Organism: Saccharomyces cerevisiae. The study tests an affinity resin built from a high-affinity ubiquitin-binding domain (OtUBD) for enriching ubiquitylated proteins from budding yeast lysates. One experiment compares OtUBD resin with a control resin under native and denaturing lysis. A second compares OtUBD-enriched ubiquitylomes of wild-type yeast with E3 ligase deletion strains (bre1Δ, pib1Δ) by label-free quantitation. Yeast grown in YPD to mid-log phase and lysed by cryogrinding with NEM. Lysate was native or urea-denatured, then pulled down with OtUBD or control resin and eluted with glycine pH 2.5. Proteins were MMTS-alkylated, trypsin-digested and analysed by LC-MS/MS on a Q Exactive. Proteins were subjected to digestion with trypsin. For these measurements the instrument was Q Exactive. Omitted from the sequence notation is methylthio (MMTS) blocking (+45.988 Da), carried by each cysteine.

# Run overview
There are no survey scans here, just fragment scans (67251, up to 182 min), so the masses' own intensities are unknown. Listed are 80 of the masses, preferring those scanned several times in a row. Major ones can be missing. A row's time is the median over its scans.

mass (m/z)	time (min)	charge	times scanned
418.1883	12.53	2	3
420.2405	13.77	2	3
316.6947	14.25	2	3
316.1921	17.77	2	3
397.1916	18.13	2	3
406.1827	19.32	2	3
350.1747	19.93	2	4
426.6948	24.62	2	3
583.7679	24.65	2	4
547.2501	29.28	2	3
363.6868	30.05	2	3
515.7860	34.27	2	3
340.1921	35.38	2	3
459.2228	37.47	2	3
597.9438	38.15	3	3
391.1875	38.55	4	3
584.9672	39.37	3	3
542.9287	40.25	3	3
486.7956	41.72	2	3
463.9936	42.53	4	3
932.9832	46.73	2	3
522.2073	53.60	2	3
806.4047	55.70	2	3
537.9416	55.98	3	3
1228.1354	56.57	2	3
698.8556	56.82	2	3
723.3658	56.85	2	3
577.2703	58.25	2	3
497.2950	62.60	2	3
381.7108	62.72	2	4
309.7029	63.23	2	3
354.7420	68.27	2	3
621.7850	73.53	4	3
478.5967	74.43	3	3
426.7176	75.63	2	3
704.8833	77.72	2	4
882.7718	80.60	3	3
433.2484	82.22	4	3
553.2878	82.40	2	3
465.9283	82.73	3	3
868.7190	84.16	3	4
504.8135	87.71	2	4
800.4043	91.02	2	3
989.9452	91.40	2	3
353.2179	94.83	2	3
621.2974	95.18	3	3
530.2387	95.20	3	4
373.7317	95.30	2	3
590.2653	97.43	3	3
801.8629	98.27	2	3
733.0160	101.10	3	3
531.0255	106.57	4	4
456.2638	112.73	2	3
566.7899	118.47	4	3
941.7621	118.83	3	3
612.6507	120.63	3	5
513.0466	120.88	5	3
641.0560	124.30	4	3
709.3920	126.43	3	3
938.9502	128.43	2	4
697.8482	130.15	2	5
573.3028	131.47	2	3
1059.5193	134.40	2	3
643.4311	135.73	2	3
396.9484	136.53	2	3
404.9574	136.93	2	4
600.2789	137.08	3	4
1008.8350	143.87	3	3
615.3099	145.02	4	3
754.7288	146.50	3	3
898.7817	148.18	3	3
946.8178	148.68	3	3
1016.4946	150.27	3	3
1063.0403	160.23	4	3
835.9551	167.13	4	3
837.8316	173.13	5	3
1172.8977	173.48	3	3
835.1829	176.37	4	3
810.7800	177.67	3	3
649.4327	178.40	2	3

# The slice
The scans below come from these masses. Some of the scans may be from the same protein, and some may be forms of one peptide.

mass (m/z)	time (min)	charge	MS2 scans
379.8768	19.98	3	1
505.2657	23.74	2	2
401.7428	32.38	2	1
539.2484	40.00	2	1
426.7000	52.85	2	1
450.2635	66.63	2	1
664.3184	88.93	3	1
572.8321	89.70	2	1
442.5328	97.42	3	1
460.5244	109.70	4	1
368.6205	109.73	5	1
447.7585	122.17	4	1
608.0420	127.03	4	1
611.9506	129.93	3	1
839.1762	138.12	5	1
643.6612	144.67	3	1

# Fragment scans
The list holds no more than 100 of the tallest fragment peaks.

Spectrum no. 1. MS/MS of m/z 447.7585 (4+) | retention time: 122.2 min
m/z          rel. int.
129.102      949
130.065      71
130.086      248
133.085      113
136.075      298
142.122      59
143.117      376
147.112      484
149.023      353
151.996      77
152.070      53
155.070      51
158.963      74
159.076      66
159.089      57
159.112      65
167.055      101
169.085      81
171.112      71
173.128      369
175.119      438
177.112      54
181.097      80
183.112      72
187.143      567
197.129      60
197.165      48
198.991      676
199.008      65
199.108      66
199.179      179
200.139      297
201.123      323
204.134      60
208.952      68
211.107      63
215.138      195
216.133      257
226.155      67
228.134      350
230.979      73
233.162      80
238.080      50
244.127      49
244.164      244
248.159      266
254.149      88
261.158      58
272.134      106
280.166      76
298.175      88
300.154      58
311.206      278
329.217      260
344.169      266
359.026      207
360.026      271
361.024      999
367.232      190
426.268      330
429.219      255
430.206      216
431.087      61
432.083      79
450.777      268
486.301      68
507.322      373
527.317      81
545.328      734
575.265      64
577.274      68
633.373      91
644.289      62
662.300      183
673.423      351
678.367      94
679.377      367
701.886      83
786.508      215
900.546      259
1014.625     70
Peptide: SKLPCSILNIKPTVTK
Conf.: 0.99
Source protein: Lipid droplet-associated triacylglycerol lipase (YPR147C, Q06522)
Fragment ions:
129.102,y1-H2O
130.086,y1-NH3
147.112,y1
199.108,b2-NH3
216.133,b2
248.159,y2
280.166,internal-PTV-H2O
298.175,internal-PTV
311.206,b3-H2O
329.217,b3
426.268,b4
450.777,y8^2+
507.322,y9^2+
527.317,y5-H2O
545.328,y5
575.265,b5
644.289,b6-H2O
662.300,b6
673.423,y6
786.508,y7
900.546,y8

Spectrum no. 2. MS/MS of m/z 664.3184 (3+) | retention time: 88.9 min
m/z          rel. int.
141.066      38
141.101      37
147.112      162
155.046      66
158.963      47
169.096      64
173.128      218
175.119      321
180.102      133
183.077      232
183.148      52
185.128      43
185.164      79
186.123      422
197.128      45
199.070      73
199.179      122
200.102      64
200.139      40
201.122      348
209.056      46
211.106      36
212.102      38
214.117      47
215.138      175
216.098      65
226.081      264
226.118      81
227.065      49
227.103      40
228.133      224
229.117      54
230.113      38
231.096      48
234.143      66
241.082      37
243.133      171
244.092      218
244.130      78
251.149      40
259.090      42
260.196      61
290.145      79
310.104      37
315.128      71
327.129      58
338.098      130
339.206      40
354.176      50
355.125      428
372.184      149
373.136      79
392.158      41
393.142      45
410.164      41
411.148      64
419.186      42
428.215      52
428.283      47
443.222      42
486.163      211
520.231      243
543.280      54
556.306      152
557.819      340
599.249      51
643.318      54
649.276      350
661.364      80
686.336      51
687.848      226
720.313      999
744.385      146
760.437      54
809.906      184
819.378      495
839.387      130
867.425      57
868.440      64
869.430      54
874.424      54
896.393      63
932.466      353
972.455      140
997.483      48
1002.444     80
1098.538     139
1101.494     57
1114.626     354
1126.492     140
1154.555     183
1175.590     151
Peptide: ENEMLAQDKLVAETEDR
Conf.: 0.99
Source protein: Heat shock protein homolog SSE1 (SSE1, P32589)
Fragment ions:
175.119,y1
185.128,internal-LA
200.102,internal-AQ
216.098,a2
226.081,b2-H2O
227.065,b2-NH3
231.096,internal-ET
244.092,b2
244.130,internal-DK
290.145,y2
315.128,internal-AQD
355.125,b3-H2O
372.184,internal-QDK
373.136,b3
419.186,y3
428.215,internal-LAQD
443.222,internal-AQDK
486.163,b4-H2O
520.231,y4
599.249,b5-H2O
643.318,y11-H2O^2+
649.276,y5
687.848,y12^2+
720.313,y6
744.385,y13^2+
809.906,y14^2+
819.378,y7
874.424,y15^2+
932.466,y8
1154.555,b10-H2O
1175.590,y10

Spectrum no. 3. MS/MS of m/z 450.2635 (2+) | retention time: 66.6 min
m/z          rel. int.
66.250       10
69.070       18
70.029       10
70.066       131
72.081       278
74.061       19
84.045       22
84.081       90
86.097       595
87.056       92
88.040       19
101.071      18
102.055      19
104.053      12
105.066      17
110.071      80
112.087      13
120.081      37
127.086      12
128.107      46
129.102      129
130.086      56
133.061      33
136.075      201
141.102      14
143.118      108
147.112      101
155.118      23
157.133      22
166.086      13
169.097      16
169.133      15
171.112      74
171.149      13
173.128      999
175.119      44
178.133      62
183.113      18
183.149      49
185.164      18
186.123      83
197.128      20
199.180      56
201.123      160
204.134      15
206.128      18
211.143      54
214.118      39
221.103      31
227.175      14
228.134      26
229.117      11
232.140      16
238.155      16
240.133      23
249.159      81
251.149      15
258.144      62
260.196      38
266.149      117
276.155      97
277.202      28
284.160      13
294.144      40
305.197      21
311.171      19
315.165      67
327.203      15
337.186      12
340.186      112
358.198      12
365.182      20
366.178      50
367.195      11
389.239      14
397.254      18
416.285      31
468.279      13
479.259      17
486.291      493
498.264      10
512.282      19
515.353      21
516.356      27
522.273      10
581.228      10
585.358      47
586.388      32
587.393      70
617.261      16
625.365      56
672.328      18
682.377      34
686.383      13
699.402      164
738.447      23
Peptide: SINVPIEK
Conf.: 0.99
Source protein: Tyrosine--tRNA ligase, cytoplasmic (TYS1, P36421)
Fragment ions:
70.066,Imm-P
72.081,Imm-V
84.045,Imm-E-H2O
84.081,Imm-K-NH3
86.097,Imm-L/I
87.056,Imm-N
102.055,Imm-E
129.102,y1-H2O
130.086,y1-NH3
147.112,y1
169.133,internal-VP-CO
173.128,a2
183.113,b2-H2O
183.149,internal-PI-CO
186.123,internal-NV-CO
197.128,internal-VP
201.123,b2
211.143,internal-PI
214.118,internal-NV
228.134,internal-IN
258.144,y2-H2O
276.155,y2
311.171,internal-NVP
315.165,b3
327.203,internal-INV
340.186,internal-PIE
389.239,y3
468.279,y4-H2O
486.291,y4
585.358,y5
682.377,y6-NH3
699.402,y6

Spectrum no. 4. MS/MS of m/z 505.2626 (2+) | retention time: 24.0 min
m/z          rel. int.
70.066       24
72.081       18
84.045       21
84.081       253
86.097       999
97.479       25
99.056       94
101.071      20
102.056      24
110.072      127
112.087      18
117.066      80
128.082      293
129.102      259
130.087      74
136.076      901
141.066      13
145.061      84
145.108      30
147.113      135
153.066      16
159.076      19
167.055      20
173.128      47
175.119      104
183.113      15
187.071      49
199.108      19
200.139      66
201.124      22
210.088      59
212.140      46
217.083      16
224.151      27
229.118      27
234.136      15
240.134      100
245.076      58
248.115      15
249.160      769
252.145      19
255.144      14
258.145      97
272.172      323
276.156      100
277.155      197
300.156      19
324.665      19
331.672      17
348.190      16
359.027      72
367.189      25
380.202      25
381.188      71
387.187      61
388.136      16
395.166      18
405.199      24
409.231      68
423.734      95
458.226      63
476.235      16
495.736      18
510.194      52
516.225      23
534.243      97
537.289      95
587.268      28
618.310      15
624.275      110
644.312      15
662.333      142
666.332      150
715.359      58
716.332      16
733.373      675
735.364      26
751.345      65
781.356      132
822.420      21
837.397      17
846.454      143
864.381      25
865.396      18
Peptide: YLAKEEEK
Conf.: 0.99
Source protein: Heat shock protein homolog SSE1 (SSE1, P32589) (or a close relative)
Fragment ions:
84.045,Imm-E-H2O
84.081,Imm-K-NH3
86.097,Imm-L/I
102.056,Imm-E
129.102,y1-H2O
130.087,y1-NH3
136.076,Imm-Y
147.113,y1
200.139,internal-AK
249.160,a2
258.145,y2-H2O
276.156,y2
277.155,b2
331.672,y5^2+
348.190,b3
367.189,y6^2+
387.187,y3-H2O
388.136,internal-EEE
405.199,y3
423.734,y7^2+
458.226,internal-AKEE
516.225,y4-H2O
534.243,y4
644.312,y5-H2O
662.333,y5
715.359,y6-H2O
716.332,y6-NH3
733.373,y6
846.454,y7

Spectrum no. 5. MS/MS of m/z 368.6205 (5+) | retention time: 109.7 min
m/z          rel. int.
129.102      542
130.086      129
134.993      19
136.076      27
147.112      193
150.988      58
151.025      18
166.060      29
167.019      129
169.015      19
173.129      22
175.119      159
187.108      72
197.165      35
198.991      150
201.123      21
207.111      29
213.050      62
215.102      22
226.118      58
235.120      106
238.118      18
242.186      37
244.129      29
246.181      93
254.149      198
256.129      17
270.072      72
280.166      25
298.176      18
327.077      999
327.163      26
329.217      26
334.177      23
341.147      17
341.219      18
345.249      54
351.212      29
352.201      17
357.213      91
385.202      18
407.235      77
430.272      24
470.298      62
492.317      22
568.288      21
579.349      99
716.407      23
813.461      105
Peptide: LKIDVTDKIPHSFVVK
Conf.: 0.99
Source protein: Lipid droplet-associated triacylglycerol lipase (YPR147C, Q06522)
Fragment ions:
129.102,y1-H2O
130.086,y1-NH3
147.112,y1
173.129,y3^2+
242.186,b2
246.181,y2
334.177,internal-SFV
345.249,y3
357.213,internal-KID
407.235,y7^2+
470.298,b4
492.317,y4
568.288,internal-PHSFV
579.349,y5
716.407,y6
813.461,y7

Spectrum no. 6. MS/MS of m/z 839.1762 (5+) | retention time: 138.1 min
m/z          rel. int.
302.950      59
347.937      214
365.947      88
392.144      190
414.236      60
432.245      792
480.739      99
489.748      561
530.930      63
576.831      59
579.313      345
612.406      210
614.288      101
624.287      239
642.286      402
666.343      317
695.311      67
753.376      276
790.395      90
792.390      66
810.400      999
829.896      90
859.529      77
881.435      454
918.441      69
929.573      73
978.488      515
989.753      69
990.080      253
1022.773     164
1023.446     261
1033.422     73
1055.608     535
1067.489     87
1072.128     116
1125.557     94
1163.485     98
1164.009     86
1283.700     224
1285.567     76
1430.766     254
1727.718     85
Peptide: FEDIHPYSVSYSWDKQVEDEDHMEVFPAGSSFPSTK isolated at M+1
Conf.: 0.60
Close rivals: FEDIHPYSVSYSWDKQ(+0.98)VEDEDHMEVFPAGSSFPSTK (confidence 0.20)
Source protein: Heat shock protein homolog SSE1 (SSE1, P32589), if the peptide is right
Fragment ions for the first candidate:
392.144,b3
414.236,y4-H2O
432.245,y4
480.739,y10-H2O^2+
489.748,y10^2+
579.313,y5
642.286,b5
666.343,y6
753.376,y7
792.390,y8-H2O
810.400,y8
881.435,y9
978.488,y10
989.753,b24^3+
990.080,b24^3+ isotope
1022.773,b25^3+
1125.557,y11

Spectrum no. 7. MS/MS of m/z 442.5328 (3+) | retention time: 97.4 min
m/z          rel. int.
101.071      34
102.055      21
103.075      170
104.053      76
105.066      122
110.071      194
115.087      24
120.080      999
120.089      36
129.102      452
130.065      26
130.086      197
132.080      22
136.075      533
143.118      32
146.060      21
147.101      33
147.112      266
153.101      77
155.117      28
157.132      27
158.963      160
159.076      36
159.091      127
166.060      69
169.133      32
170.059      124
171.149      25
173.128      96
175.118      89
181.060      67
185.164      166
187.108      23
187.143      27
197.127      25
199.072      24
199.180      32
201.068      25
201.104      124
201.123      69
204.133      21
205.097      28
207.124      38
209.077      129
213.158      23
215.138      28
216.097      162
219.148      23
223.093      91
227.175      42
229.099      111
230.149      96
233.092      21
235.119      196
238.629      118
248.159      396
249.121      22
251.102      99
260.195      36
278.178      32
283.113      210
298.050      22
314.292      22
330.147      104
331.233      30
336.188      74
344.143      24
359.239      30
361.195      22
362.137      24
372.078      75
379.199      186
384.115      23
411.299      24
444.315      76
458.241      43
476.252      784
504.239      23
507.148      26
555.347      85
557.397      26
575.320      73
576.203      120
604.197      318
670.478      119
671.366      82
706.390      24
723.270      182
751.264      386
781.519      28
Peptide: PHCGYFVPMTK
Conf.: 0.99
Source protein: Tyrosine--tRNA ligase, cytoplasmic (TYS1, P36421)
Fragment ions:
104.053,Imm-M
110.071,Imm-H
120.080,Imm-F
129.102,y1-H2O
130.086,y1-NH3
136.075,Imm-Y
147.112,y1
169.133,internal-VP-CO
197.127,internal-VP
201.104,internal-PM-CO
207.124,a2
229.099,internal-PM
230.149,y2-H2O
235.119,b2
238.629,y4^2+
248.159,y2
330.147,internal-PMT
379.199,y3
384.115,b3
458.241,y4-H2O
476.252,y4
507.148,internal-HCGY
575.320,y5
576.203,a5
604.197,b5
723.270,a6
751.264,b6

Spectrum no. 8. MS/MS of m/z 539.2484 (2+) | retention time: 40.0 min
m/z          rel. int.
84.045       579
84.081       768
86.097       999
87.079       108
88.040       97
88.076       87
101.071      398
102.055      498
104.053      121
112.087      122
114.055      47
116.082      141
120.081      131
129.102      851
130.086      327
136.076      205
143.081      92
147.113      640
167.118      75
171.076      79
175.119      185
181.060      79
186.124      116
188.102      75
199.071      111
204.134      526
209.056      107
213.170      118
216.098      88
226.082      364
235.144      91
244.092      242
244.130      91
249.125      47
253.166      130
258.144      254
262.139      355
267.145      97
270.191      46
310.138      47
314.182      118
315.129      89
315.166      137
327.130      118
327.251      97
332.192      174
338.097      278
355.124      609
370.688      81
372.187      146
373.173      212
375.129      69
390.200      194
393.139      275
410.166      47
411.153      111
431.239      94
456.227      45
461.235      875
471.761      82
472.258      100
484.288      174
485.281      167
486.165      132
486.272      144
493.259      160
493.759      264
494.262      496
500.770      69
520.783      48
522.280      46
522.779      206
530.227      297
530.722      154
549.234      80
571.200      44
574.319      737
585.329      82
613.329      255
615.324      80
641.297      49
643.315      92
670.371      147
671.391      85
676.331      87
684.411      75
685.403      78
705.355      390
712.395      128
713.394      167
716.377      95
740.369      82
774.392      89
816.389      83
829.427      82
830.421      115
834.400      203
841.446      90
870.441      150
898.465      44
Peptide: ENEMLAQDK
Conf.: 0.99
Source protein: Heat shock protein homolog SSE1 (SSE1, P32589)
Fragment ions:
84.045,Imm-E-H2O
84.081,Imm-K-NH3
86.097,Imm-L/I
88.040,Imm-D
101.071,Imm-Q
102.055,a1
104.053,Imm-M
129.102,y1-H2O
130.086,y1-NH3
147.113,y1
216.098,a2
226.082,b2-H2O
244.092,b2
244.130,y2-H2O
262.139,y2
315.129,internal-AQD
355.124,b3-H2O
372.187,y3-H2O
373.173,y3-NH3
375.129,internal-NEM
390.200,y3
461.235,y4
486.165,b4-H2O
574.319,y5
705.355,y6
816.389,y7-H2O
834.400,y7

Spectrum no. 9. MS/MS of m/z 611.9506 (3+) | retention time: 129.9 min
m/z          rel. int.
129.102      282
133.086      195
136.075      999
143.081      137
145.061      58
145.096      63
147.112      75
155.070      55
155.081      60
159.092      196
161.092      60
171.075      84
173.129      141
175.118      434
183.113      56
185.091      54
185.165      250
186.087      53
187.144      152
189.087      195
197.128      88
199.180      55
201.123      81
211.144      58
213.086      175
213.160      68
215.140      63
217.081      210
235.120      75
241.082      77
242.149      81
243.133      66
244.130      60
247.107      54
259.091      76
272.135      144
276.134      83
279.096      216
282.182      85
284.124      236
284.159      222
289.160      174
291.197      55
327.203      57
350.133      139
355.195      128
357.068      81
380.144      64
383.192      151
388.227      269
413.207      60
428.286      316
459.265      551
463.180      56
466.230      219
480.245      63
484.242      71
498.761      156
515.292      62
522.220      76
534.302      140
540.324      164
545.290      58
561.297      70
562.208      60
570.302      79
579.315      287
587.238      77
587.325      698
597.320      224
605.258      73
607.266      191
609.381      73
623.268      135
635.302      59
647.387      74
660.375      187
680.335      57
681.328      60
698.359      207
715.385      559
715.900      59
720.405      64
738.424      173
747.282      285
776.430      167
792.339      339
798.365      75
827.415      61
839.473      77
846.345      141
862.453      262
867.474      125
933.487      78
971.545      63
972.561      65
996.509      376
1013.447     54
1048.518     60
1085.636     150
Peptide: TDYTAAYDAFQQAVNR
Conf.: 0.99
Source protein: General transcriptional corepressor CYC8 (CYC8, P14922)
Fragment ions:
136.075,Imm-Y
175.118,y1
189.087,a2
217.081,b2
244.130,internal-TAA
272.135,y2-NH3
289.160,y2
350.133,internal-AYD
380.144,b3
388.227,y3
459.265,y4
463.180,b4-H2O
570.302,y5-NH3
587.325,y5
605.258,b6-H2O
623.268,b6
698.359,y6-NH3
715.385,y6
862.453,y7
933.487,y8
1048.518,y9

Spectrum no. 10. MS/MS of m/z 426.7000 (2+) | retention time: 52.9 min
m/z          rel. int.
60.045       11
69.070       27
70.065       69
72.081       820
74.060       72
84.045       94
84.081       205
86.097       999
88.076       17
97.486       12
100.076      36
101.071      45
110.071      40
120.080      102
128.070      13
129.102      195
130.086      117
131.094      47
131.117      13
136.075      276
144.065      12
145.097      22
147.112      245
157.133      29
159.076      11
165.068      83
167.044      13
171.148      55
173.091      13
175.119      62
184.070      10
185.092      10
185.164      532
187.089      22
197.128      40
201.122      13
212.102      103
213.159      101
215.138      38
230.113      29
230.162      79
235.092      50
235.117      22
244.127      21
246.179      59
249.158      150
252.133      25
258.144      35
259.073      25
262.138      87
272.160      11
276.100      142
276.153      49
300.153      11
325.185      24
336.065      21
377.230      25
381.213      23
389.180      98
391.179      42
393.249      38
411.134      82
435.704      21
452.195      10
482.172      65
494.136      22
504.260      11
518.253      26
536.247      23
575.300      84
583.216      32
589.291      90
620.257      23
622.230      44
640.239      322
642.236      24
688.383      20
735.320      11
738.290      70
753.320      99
Peptide: VLGTACDK
Conf.: 0.99
Source protein: Heat shock protein homolog SSE1 (SSE1, P32589)
Fragment ions:
72.081,Imm-V
74.060,Imm-T
84.081,Imm-K-NH3
86.097,Imm-L/I
129.102,y1-H2O
130.086,y1-NH3
145.097,internal-TA-CO
147.112,y1
159.076,internal-GT
173.091,internal-TA
185.164,a2
212.102,internal-GTA-H2O
213.159,b2
230.113,internal-GTA
244.127,y2-H2O
262.138,y2
272.160,internal-LGT
336.065,internal-ACD
411.134,y3
482.172,y4
583.216,y5
622.230,y6-H2O
640.239,y6
753.320,y7

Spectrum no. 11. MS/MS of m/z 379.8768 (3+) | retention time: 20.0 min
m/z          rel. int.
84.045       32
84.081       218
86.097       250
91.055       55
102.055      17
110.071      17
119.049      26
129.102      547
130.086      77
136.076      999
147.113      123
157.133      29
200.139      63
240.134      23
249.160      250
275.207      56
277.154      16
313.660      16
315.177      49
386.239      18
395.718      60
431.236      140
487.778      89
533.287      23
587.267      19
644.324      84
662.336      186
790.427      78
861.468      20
Compared with scan 4, this peptide measures about 128.10 Da heavier. The peaks in common include scan 4's b2 and y1. Shifted by that mass, divided by the ion's charge: scan 4's y3 to 533.287 (y4 here), y4 to 662.336 (y5 here), y5 to 790.427 (y6 here), y5^2+ to 395.718 (y6^2+ here), y6 to 861.468 (y7 here).
Peptide: YLAKEEEKK
Conf.: 0.99
Source protein: Heat shock protein homolog SSE1 (SSE1, P32589)
Fragment ions:
84.045,Imm-E-H2O
84.081,Imm-K-NH3
86.097,Imm-L/I
102.055,Imm-E
129.102,y1-H2O
130.086,y1-NH3
136.076,Imm-Y
147.113,y1
200.139,internal-AK
249.160,a2
275.207,y2
277.154,b2
386.239,y3-H2O
395.718,y6^2+
431.236,y7^2+
487.778,y8^2+
533.287,y4
644.324,y5-H2O
662.336,y5
790.427,y6
861.468,y7

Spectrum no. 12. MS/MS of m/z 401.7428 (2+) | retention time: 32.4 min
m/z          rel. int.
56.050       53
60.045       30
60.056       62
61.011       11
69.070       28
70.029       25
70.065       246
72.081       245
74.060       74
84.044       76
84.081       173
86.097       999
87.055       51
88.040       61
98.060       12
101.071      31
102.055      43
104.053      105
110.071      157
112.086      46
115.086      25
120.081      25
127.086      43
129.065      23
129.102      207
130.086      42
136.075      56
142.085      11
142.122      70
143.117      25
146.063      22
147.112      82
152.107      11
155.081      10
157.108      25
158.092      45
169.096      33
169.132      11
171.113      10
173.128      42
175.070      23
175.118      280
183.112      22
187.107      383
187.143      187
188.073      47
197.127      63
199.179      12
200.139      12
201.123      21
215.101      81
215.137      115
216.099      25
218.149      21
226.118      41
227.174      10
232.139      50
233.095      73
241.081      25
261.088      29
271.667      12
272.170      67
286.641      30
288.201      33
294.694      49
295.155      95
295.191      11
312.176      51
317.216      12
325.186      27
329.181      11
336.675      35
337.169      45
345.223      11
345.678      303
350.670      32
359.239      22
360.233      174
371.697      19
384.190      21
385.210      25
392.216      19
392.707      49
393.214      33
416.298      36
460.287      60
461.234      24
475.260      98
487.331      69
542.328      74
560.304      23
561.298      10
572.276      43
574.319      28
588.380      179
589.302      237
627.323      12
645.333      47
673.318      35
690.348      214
Peptide: DVTALRK
Conf.: 0.85
Source protein: Ubiquinone biosynthesis protein COQ4, mitochondrial (COQ4, O13525)
Fragment ions:
72.081,Imm-V
74.060,Imm-T
84.081,Imm-K-NH3
86.097,Imm-L/I
88.040,a1
112.086,Imm-R-NH3
129.102,y1-H2O
130.086,y1-NH3
147.112,y1
187.107,a2
215.101,b2
294.694,y5^2+
416.298,y3
487.331,y4
588.380,y5

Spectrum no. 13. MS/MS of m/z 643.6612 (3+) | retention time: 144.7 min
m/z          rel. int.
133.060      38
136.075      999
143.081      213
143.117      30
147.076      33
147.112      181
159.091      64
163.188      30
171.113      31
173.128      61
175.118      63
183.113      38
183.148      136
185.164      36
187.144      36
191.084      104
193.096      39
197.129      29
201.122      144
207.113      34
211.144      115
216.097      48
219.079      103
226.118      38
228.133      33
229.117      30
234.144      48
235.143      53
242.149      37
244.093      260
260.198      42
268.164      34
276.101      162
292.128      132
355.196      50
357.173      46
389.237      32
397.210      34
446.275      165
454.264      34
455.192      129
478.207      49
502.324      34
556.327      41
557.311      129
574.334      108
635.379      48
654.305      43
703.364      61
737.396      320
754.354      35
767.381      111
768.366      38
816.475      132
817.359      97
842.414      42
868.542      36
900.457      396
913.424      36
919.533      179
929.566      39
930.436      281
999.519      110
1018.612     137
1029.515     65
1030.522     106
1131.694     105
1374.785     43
Peptide: LPHNTFGYVYYQWLK
Conf.: 0.99
Source protein: Ubiquinone biosynthesis protein COQ4, mitochondrial (COQ4, O13525)
Fragment ions:
136.075,Imm-Y
147.112,y1
159.091,Imm-W
183.148,a2
211.144,b2
216.097,internal-NT
260.198,y2
292.128,internal-YQ
446.275,y3
455.192,internal-YYQ
478.207,internal-YQW
556.327,y4-H2O
557.311,y4-NH3
574.334,y4
737.396,y5
767.381,b7
900.457,y6
913.424,b8-NH3
930.436,b8
999.519,y7
1029.515,b9

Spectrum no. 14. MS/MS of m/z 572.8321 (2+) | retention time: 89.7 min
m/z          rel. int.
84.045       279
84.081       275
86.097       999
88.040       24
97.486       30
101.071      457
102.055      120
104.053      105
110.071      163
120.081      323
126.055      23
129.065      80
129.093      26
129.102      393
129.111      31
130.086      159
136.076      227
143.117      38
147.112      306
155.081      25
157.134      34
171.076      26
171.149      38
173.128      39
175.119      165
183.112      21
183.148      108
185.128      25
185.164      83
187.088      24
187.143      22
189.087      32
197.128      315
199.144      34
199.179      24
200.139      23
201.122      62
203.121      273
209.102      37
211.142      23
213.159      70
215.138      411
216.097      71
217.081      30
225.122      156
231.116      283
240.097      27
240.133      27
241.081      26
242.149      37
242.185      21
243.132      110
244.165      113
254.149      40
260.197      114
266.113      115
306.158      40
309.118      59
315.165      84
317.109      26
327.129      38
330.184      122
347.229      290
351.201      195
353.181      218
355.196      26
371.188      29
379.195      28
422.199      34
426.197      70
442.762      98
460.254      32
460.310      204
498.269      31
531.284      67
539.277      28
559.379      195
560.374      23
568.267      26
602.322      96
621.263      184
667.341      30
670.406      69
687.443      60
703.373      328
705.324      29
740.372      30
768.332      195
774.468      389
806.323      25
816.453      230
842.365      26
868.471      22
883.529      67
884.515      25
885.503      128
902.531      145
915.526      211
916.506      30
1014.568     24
Peptide: ELQSQVLSLK
Conf.: 0.99
Source protein: Protein PAM1 (PAM1, P37304)
Fragment ions:
84.045,Imm-E-H2O
84.081,Imm-K-NH3
86.097,Imm-L/I
101.071,Imm-Q
102.055,a1
129.102,y1-H2O
130.086,y1-NH3
147.112,y1
215.138,a2
225.122,b2-H2O
242.185,y2-H2O
243.132,b2
260.197,y2
315.165,internal-SQV
347.229,y3
353.181,b3-H2O
371.188,b3
442.762,y8-H2O^2+
460.310,y4
559.379,y5
568.267,b5-H2O
667.341,b6-H2O
670.406,y6-NH3
687.443,y6
774.468,y7
884.515,y8-H2O
885.503,y8-NH3
902.531,y8

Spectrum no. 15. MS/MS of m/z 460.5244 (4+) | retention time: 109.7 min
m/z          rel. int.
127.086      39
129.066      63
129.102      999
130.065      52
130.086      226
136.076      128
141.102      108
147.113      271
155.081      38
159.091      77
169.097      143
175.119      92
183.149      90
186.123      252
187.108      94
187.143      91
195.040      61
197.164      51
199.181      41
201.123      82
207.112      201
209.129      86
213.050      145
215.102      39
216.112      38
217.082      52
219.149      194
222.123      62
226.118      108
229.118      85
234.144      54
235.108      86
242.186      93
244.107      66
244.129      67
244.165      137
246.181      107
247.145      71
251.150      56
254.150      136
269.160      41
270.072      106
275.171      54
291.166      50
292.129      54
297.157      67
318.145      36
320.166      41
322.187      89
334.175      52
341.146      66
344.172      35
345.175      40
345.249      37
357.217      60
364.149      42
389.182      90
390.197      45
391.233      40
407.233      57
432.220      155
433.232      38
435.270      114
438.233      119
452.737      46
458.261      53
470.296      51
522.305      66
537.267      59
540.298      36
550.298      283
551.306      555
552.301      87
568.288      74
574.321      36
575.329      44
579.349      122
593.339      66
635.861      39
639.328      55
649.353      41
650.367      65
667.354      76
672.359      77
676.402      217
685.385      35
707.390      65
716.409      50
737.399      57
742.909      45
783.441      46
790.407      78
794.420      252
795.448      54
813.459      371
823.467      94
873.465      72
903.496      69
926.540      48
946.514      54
The same neutral mass as scan 5, at another charge and at about the same time. The peaks in common include that scan's b4, y1, y2, y3, y5, y6, y7 and y7^2+.
Peptide: LKIDVTDKIPHSFVVK
Conf.: 0.99
Source protein: Lipid droplet-associated triacylglycerol lipase (YPR147C, Q06522)
Fragment ions:
129.102,y1-H2O
130.086,y1-NH3
147.113,y1
242.186,b2
246.181,y2
345.249,y3
407.233,y7^2+
470.296,b4
579.349,y5
635.861,y11^2+
716.409,y6
742.909,y13^2+
795.448,y7-H2O
813.459,y7
926.540,y8

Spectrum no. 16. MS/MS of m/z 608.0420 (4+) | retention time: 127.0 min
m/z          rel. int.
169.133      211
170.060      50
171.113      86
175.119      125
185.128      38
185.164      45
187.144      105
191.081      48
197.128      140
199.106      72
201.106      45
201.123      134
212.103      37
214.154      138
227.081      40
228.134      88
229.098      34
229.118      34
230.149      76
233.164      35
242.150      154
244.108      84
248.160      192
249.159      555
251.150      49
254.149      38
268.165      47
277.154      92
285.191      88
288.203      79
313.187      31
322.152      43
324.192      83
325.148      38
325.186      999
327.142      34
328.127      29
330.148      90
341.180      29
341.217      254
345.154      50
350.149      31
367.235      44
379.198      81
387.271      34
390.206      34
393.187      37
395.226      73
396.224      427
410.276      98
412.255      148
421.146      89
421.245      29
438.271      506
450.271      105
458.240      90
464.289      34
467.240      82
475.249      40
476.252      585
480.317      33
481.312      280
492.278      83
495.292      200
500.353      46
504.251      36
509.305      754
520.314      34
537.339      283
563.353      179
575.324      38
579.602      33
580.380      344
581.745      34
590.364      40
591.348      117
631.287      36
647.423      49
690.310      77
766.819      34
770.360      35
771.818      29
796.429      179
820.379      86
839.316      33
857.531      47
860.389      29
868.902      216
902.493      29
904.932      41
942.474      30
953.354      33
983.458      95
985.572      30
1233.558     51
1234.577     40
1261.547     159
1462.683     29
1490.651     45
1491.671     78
Peptide: LYWGTAPTGRPHCGYFVPMTK isolated at M+1
Conf.: 0.90
Source protein: Tyrosine--tRNA ligase, cytoplasmic (TYS1, P36421)
Fragment ions:
230.149,y2-H2O
248.160,y2
249.159,a2
277.154,b2
379.198,y3
458.240,y4-H2O
476.252,y4
575.324,y5
579.602,y15^3+
820.379,y14^2+
860.389,y15-NH3^2+
868.902,y15^2+
942.474,y8
983.458,y18^2+

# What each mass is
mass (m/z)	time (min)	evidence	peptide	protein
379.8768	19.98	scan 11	YLAKEEEKK	SSE1
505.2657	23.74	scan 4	YLAKEEEK	SSE1 (or a close relative)
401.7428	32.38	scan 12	DVTALRK	COQ4
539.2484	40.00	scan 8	ENEMLAQDK	SSE1
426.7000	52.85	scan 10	VLGTACDK	SSE1
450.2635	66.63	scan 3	SINVPIEK	TYS1
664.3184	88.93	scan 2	ENEMLAQDKLVAETEDR	SSE1
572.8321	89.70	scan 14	ELQSQVLSLK	PAM1
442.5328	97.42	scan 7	PHCGYFVPMTK	TYS1
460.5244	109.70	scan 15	LKIDVTDKIPHSFVVK	YPR147C
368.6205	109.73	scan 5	LKIDVTDKIPHSFVVK	YPR147C
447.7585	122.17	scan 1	SKLPCSILNIKPTVTK	YPR147C
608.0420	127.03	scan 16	LYWGTAPTGRPHCGYFVPMTK isolated at M+1	TYS1
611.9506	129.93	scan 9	TDYTAAYDAFQQAVNR	CYC8
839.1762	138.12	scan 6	FEDIHPYSVSYSWDKQVEDEDHMEVFPAGSSFPSTK isolated at M+1 (uncertain)	SSE1, if the peptide is right
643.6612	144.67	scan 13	LPHNTFGYVYYQWLK	COQ4

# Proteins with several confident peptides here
- Scans 1, 5 and 15: 2 peptides of Lipid droplet-associated triacylglycerol lipase (YPR147C, Q06522). These scans cover residues 9-24 and 279-294 of its 304 residues.
- Scans 2, 4, 8, 10 and 11: 5 peptides of Heat shock protein homolog SSE1 (SSE1, P32589). These scans cover residues 223-230, 554-570 and 642-650 of its 693 residues. 1 of the peptides could also come from a close relative. Scan 6 may belong here too.
- Scans 3, 7 and 16: 3 peptides of Tyrosine--tRNA ligase, cytoplasmic (TYS1, P36421). These scans cover residues 42-62 and 111-118 of its 394 residues.
- Scans 12 and 13: 2 peptides of Ubiquinone biosynthesis protein COQ4, mitochondrial (COQ4, O13525). These scans cover residues 165-179 and 291-297 of its 335 residues.